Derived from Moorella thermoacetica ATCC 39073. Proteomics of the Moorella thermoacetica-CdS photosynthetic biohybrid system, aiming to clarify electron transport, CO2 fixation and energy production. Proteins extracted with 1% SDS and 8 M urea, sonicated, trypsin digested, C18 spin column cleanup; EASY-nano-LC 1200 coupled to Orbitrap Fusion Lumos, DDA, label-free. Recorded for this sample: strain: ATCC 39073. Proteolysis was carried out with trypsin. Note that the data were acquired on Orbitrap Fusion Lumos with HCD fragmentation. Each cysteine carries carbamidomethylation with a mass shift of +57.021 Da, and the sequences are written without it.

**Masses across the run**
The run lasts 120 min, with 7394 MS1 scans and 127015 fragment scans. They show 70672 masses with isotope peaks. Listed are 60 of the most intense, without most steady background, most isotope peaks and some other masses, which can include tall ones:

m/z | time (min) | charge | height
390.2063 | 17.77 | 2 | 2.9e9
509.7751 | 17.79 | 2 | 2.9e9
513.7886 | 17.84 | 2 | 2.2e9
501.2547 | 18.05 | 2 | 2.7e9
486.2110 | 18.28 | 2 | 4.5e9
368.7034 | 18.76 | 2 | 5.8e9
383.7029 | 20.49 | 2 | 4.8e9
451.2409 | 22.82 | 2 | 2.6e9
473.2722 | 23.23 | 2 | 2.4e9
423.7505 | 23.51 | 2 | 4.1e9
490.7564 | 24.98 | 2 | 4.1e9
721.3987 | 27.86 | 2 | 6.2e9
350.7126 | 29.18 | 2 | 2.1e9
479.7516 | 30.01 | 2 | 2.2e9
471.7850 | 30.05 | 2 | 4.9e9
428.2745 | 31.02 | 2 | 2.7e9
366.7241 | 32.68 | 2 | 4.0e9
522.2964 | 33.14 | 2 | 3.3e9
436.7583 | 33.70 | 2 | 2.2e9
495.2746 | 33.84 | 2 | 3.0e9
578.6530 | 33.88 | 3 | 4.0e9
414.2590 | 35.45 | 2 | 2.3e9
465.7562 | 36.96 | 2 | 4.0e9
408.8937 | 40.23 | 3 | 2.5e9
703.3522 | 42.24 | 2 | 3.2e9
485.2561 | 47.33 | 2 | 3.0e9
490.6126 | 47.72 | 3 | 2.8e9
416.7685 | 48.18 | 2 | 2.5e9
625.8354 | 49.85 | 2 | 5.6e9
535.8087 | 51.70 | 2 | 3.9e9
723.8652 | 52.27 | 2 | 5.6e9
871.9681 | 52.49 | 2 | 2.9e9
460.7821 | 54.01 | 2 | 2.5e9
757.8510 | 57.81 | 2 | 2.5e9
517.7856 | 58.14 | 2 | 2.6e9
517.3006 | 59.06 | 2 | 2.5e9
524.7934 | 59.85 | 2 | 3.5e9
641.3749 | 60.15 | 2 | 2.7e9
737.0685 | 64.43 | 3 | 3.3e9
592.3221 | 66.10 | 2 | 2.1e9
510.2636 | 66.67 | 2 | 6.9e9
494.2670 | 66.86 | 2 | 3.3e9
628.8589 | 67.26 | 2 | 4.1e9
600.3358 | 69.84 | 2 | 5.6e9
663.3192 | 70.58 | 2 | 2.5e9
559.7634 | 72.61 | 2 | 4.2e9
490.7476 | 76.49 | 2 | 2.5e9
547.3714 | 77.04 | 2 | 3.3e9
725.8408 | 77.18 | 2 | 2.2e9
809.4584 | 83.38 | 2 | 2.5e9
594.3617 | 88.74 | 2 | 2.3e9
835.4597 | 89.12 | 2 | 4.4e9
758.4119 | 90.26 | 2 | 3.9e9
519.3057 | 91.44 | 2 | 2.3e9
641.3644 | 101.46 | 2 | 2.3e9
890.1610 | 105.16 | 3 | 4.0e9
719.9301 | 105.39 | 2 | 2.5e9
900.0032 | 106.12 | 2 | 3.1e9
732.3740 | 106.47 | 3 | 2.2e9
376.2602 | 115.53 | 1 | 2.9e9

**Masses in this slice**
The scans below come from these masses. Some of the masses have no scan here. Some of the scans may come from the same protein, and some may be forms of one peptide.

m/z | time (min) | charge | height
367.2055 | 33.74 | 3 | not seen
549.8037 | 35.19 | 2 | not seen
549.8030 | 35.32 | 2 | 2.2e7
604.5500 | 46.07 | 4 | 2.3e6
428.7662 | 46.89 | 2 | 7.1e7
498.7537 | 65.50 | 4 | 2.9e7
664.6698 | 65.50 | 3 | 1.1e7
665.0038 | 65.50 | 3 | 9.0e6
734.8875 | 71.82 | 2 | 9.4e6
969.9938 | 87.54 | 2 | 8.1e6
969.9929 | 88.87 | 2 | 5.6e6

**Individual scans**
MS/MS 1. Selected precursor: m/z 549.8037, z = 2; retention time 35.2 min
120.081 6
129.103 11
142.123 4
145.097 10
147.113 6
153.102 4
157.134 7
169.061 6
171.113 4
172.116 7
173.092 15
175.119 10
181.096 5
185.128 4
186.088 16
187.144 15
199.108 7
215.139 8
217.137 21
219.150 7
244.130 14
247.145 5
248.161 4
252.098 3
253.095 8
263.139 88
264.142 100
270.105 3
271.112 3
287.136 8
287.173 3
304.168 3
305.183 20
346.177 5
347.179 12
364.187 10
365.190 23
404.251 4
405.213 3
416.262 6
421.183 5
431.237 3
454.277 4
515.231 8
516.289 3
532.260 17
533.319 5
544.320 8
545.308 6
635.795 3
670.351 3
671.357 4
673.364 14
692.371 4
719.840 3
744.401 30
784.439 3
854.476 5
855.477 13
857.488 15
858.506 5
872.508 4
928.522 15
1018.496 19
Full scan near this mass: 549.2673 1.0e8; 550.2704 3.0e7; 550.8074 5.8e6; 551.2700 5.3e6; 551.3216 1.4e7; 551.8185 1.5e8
Best match: MIAITDHGLK, 0.90
Protein: PHP-like protein (Moth_2491, Q2RFL6)
Peak assignments: y1-H2O = 129.103, y1 = 147.113, a2 = 217.137, y4 = 454.277, y6 = 670.351, y8 = 854.476

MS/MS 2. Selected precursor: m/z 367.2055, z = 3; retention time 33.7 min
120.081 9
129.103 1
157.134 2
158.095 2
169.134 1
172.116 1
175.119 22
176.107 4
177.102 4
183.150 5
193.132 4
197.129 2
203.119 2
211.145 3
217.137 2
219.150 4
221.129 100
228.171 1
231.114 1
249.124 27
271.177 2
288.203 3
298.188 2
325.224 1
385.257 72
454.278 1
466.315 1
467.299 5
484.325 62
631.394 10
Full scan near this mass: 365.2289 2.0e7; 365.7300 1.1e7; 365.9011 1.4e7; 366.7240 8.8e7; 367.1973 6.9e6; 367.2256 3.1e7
Best match: MIAITDHGLK picked at isotope +1, 0.55
Protein: PHP-like protein (Moth_2491, Q2RFL6), if the peptide is right
Peak assignments: y1-H2O = 129.103, a2 = 217.137, y4 = 454.278

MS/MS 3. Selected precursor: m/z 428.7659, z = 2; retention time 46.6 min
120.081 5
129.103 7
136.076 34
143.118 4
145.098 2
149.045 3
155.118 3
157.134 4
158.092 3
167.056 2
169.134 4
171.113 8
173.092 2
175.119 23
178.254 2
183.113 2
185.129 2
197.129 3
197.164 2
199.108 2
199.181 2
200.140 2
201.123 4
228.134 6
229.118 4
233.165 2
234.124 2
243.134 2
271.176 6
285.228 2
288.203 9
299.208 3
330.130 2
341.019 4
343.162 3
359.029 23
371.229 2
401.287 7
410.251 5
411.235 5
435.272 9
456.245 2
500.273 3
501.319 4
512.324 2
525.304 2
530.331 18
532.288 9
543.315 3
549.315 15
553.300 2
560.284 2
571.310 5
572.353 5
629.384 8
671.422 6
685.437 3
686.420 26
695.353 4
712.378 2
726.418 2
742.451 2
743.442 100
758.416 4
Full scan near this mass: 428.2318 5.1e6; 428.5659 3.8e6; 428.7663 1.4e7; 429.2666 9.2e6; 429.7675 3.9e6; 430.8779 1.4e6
Best match: IGGVEILR, 0.99
Protein: PHP-like protein (Moth_2491, Q2RFL6)
Peak assignments: a2 = 143.118, y1-NH3 = 158.092, b2 = 171.113, y1 = 175.119, a3 = 200.140, int. VE-CO = 201.123, b3 = 228.134, int. VE = 229.118, int. EI = 243.134, y2-NH3 = 271.176, y2 = 288.203, int. GGVE = 343.162, y3 = 401.287, b5 = 456.245, y4-H2O = 512.324, y4 = 530.331, y6 = 686.420, y7-NH3 = 726.418, y7 = 743.442
Probably co-isolated: KIEEAYNFIR (3+), giving b3 = 371.229, y3 = 435.272, b4 = 500.273, y4 = 549.315, b5 = 571.310, y5 = 712.378

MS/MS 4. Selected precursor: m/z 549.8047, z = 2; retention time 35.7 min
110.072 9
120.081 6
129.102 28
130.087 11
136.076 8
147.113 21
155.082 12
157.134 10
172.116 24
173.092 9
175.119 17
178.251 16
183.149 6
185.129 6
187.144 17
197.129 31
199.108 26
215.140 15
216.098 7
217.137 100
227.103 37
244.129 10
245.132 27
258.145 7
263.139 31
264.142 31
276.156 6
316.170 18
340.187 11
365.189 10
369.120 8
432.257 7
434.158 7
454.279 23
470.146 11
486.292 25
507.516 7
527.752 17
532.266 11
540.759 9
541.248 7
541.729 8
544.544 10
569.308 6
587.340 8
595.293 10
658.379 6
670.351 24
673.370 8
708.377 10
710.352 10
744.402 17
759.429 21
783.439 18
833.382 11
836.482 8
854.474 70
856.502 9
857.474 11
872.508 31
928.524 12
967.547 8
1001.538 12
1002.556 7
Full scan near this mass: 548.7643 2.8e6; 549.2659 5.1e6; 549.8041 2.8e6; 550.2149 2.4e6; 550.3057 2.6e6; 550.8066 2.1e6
Same precursor as scan 1 and at about the same time. Recurring here: scan 1's y1, y4, y6 and y8.
Best match: MIAITDHGLK, 0.99
Protein: PHP-like protein (Moth_2491, Q2RFL6)
Peak assignments: imm H = 110.072, y1-H2O = 129.102, y1-NH3 = 130.087, y1 = 147.113, a2 = 217.137, b2 = 245.132, b3 = 316.170, y4 = 454.279, y5 = 569.308, y6 = 670.351, y7 = 783.439, y8 = 854.474

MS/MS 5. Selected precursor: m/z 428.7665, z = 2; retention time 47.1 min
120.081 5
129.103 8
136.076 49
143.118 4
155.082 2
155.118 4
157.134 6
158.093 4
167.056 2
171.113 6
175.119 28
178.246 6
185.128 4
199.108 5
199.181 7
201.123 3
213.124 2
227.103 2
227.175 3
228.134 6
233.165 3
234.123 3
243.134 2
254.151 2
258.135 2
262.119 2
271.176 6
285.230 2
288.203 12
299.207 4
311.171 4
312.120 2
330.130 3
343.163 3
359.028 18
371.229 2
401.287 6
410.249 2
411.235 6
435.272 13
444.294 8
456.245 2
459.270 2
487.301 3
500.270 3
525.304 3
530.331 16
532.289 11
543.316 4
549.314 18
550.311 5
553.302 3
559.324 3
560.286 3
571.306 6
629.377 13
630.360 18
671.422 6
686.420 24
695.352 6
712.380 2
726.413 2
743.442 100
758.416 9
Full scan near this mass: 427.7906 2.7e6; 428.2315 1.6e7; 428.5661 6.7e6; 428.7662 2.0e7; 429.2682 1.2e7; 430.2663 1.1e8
The same precursor as scan 3 and at about the same time. Recurring here: that scan's b3, b5, y1, y2, y3, y4, y6 and y7.
Best match: IGGVEILR, 0.99
Protein: PHP-like protein (Moth_2491, Q2RFL6)
Peak assignments: a2 = 143.118, y1-NH3 = 158.093, b2 = 171.113, y1 = 175.119, int. IL-CO = 199.181, int. IL = 227.175, b3 = 228.134, int. EI = 243.134, y2-NH3 = 271.176, y2 = 288.203, int. GGVE = 343.163, y3 = 401.287, b5 = 456.245, y4 = 530.331, y6 = 686.420, y7-NH3 = 726.413, y7 = 743.442
Probably co-isolated: KIEEAYNFIR (3+), giving b3 = 371.229, y3 = 435.272, b4 = 500.270, y4 = 549.314, b5 = 571.306, y5 = 712.380

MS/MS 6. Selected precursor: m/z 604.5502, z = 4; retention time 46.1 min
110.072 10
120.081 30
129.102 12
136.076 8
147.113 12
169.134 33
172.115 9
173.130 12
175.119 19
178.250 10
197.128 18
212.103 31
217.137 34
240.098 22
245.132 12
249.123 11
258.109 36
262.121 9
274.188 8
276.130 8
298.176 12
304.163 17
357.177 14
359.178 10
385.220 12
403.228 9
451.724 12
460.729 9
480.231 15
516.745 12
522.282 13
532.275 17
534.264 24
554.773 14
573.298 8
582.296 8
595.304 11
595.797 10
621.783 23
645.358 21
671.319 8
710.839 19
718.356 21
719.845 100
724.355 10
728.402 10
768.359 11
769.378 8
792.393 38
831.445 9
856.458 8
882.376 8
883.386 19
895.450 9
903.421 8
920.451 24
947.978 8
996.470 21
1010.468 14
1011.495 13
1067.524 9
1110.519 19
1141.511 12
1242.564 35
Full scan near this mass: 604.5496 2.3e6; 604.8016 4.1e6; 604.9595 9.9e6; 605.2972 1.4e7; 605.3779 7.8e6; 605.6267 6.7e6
Best match: unknown
Part of the spectrum fits: AAFQM(+15.99)IEEVR (2+), giving y1 = 175.119, y2 = 274.188, y3 = 403.228, y4 = 532.275, y5 = 645.358, y6 = 792.393, y7 = 920.451, y8 = 1067.524

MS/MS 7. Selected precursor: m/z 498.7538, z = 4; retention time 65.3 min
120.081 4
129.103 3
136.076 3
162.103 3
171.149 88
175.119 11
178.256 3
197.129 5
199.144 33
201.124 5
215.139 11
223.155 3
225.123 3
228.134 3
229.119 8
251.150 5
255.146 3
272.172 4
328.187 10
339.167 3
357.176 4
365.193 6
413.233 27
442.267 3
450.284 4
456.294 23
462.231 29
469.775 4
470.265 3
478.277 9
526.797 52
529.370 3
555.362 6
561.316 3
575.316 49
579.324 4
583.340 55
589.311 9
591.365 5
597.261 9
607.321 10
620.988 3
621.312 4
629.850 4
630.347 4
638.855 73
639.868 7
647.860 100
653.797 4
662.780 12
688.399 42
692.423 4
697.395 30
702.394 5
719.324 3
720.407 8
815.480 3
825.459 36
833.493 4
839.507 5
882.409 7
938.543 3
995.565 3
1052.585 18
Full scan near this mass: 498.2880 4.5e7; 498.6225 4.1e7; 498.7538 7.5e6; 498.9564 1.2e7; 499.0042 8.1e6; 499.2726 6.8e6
Best match: MPGGPHEYHFGNLVALPR, 0.90
Protein: PHP-like protein (Moth_2491, Q2RFL6)
Peak assignments: imm F = 120.081, imm Y = 136.076, y1 = 175.119, y2-NH3 = 255.146, y2 = 272.172, y4 = 456.294, y5 = 555.362, y17^3 = 620.988, b12^2 = 662.780, b13^2 = 719.324, y8 = 839.507
Probably co-isolated: VVELGGLHIIGTER (3+), giving b2 = 199.144, b3 = 328.187, y4 = 462.231, y5 = 575.316, y6 = 688.399, y7 = 825.459, y8 = 938.543, y9 = 995.565, y10 = 1052.585

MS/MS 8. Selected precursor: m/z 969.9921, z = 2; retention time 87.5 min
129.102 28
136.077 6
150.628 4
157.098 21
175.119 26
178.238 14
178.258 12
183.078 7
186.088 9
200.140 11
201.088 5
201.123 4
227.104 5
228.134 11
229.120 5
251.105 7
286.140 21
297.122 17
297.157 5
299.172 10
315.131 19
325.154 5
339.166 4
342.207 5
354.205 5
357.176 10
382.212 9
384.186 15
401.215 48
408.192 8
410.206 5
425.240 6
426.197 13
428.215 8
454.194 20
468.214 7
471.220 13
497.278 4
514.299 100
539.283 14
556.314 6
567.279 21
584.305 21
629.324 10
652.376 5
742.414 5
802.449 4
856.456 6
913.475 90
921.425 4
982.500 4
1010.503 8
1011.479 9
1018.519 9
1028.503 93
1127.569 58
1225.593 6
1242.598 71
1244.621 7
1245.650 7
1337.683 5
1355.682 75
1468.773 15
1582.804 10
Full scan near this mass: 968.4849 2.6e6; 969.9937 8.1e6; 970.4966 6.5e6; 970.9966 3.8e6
Best match: GVEANIIDVDGNLDLPER, 0.99
Protein: PHP-like protein (Moth_2491, Q2RFL6)
Peak assignments: a2 = 129.102, b2 = 157.098, y1 = 175.119, int. EA-H2O = 183.078, int. AN = 186.088, int. NI-CO = 200.140, int. EA = 201.088, int. VE-CO = 201.123, int. PE = 227.104, int. NI = 228.134, int. VE = 229.120, b3 = 286.140, int. EAN-H2O = 297.122, int. ANI = 299.172, int. EAN = 315.131, b4-H2O = 339.166, b4 = 357.176, y3-NH3 = 384.186, y3 = 401.215, int. EANI = 428.215, b5-NH3 = 454.194, b5 = 471.220, y4-NH3 = 497.278, y4 = 514.299, a6 = 556.314, b6-NH3 = 567.279, b6 = 584.305, y5 = 629.324, y6 = 742.414, y7 = 856.456, y8 = 913.475, y9-NH3 = 1011.479, y9 = 1028.503, y10 = 1127.569, y11 = 1242.598, y12-H2O = 1337.683, y12 = 1355.682, y13 = 1468.773, y14 = 1582.804

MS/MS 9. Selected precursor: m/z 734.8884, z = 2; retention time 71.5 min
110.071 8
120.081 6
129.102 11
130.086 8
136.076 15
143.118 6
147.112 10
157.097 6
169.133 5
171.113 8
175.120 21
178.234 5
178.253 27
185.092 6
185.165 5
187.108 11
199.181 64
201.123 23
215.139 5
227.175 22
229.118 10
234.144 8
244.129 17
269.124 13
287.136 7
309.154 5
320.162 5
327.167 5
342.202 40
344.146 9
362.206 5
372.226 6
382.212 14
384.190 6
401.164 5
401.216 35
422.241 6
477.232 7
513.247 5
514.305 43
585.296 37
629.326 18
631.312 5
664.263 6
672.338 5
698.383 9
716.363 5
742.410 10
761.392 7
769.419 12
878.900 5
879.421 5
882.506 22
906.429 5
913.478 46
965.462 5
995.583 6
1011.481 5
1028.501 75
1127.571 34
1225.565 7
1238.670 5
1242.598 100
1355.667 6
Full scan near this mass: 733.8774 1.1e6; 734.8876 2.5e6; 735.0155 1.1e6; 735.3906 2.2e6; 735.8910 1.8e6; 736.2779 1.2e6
Relative to scan 8, the neutral mass is about 470.21 Da lighter. The peaks in common include scan 8's y1, y3, y5, y6, y8, y9, y10 and y11.
Best match: IIDVDGNLDLPER, 0.99
Protein: PHP-like protein (Moth_2491, Q2RFL6)
Peak assignments: y1 = 175.120, a2 = 199.181, int. ID-CO = 201.123, b2 = 227.175, int. ID = 229.118, y2-NH3 = 287.136, b3 = 342.202, y3-NH3 = 384.190, y3 = 401.216, y5 = 629.326, y6 = 742.410, y8 = 913.478, y9-NH3 = 1011.481, y9 = 1028.501, y10 = 1127.571, y11-NH3 = 1225.565, y11 = 1242.598

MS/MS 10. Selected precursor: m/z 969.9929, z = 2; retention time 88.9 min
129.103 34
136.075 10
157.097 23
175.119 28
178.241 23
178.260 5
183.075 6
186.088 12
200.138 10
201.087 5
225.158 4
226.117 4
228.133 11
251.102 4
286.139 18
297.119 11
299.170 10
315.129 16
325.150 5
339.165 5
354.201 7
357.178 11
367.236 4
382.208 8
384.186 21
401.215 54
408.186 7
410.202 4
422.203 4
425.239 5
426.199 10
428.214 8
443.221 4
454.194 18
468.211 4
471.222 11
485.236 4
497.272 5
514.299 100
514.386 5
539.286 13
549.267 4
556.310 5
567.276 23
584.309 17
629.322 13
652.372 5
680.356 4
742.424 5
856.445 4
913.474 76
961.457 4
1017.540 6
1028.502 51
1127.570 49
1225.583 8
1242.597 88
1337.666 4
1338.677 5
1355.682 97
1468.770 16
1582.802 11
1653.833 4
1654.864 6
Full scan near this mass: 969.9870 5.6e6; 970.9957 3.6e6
Same precursor as scan 8. The peaks in common include that scan's y7, y8, y9, y10, y11, y12, y13 and y14.
Best match: GVEANIIDVDGNLDLPER, 0.99
Protein: PHP-like protein (Moth_2491, Q2RFL6)
Peak assignments: a2 = 129.103, b2 = 157.097, y1 = 175.119, int. EA-H2O = 183.075, int. AN = 186.088, int. NI-CO = 200.138, int. EA = 201.087, int. NI = 228.133, b3 = 286.139, int. EAN-H2O = 297.119, int. ANI = 299.170, int. EAN = 315.129, b4-H2O = 339.165, b4 = 357.178, y3-NH3 = 384.186, y3 = 401.215, int. EANI = 428.214, b5-NH3 = 454.194, b5 = 471.222, y4-NH3 = 497.272, y4 = 514.299, a6 = 556.310, b6-NH3 = 567.276, b6 = 584.309, y5 = 629.322, b7-NH3 = 680.356, y6 = 742.424, y7 = 856.445, y8 = 913.474, y9 = 1028.502, y10 = 1127.570, y11-NH3 = 1225.583, y11 = 1242.597, y12-H2O = 1337.666, y12-NH3 = 1338.677, y12 = 1355.682, y13 = 1468.770, y14 = 1582.802, y15 = 1653.833

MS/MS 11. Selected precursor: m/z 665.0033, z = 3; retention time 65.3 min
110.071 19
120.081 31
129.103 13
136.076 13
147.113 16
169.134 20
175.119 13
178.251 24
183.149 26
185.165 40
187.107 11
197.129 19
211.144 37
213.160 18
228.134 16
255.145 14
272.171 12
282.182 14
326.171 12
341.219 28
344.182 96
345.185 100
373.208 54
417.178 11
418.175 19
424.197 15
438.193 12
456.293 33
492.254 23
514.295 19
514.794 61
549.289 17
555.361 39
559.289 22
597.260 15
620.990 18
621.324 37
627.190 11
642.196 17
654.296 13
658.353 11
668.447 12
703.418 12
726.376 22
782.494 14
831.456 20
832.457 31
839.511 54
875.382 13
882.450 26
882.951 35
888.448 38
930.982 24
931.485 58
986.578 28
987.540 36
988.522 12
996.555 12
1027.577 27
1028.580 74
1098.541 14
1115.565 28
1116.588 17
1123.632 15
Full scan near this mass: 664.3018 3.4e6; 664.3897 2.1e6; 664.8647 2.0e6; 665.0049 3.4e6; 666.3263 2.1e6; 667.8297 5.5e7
Best match: MPGGPHEYHFGNLVALPR picked at isotope +1, 0.99
Protein: PHP-like protein (Moth_2491, Q2RFL6)
Peak assignments: imm H = 110.071, imm F = 120.081, imm Y = 136.076, y1 = 175.119, y2-NH3 = 255.145, y2 = 272.171, int. ALP = 282.182, y4 = 456.293, y5 = 555.361, y17^3 = 620.990, y17^3 iso1 = 621.324, y6 = 668.447, y7 = 782.494, y8 = 839.511, y16^2 = 882.450, y16^2 iso1 = 882.951, y17^2 = 930.982, y17^2 iso1 = 931.485, y9 = 986.578, y10 = 1123.632

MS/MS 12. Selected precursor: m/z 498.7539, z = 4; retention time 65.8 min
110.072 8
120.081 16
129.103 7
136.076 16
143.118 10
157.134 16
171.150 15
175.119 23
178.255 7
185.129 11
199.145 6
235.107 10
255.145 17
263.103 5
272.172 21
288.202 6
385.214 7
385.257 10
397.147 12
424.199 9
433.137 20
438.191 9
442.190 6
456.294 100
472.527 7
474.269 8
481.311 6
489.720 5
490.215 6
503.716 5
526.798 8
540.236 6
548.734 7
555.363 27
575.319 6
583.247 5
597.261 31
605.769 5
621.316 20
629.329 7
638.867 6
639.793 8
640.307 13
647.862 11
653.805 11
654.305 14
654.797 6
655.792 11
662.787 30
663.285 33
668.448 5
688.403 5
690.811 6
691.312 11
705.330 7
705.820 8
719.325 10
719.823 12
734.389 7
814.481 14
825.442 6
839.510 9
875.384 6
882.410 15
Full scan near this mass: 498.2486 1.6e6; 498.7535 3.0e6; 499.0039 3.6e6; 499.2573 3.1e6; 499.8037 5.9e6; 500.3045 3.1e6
Same precursor as scan 7. The peaks in common include that scan's b12^2, b13^2, y1, y2, y4, y5 and y8.
Best match: MPGGPHEYHFGNLVALPR, 0.99
Protein: PHP-like protein (Moth_2491, Q2RFL6)
Peak assignments: imm H = 110.072, imm F = 120.081, imm Y = 136.076, y1 = 175.119, y2-NH3 = 255.145, y2 = 272.172, y3 = 385.257, b12^3 = 442.190, y4 = 456.294, b9^2 = 503.716, y5 = 555.363, b11^2 = 605.769, b12^2 = 662.787, b12^2 iso1 = 663.285, y6 = 668.448, b13^2 = 719.325, b13^2 iso1 = 719.823, y14^2 = 825.442, y8 = 839.510

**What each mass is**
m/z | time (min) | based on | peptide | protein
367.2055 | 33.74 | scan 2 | MIAITDHGLK picked at isotope +1 (uncertain) | PHP-like protein (Q2RFL6), if the peptide is right
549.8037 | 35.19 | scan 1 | MIAITDHGLK | PHP-like protein (Q2RFL6)
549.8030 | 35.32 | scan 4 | MIAITDHGLK | PHP-like protein (Q2RFL6)
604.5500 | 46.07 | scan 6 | no label | -
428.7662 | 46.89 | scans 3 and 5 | IGGVEILR | PHP-like protein (Q2RFL6)
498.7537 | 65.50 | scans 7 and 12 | MPGGPHEYHFGNLVALPR | PHP-like protein (Q2RFL6)
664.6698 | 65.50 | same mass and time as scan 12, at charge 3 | MPGGPHEYHFGNLVALPR | PHP-like protein (Q2RFL6)
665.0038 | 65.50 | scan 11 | MPGGPHEYHFGNLVALPR picked at isotope +1 | PHP-like protein (Q2RFL6)
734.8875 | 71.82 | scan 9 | IIDVDGNLDLPER | PHP-like protein (Q2RFL6)
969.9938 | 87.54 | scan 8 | GVEANIIDVDGNLDLPER | PHP-like protein (Q2RFL6)
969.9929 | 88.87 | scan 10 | GVEANIIDVDGNLDLPER | PHP-like protein (Q2RFL6)

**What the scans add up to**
- Scans 1, 3, 4, 5, 7, 8, 9, 10, 11 and 12: 5 peptides of PHP-like protein (Moth_2491, Q2RFL6). These scans cover residues 35-62 and 64-89 of its 248 residues. Scan 2 may belong here too.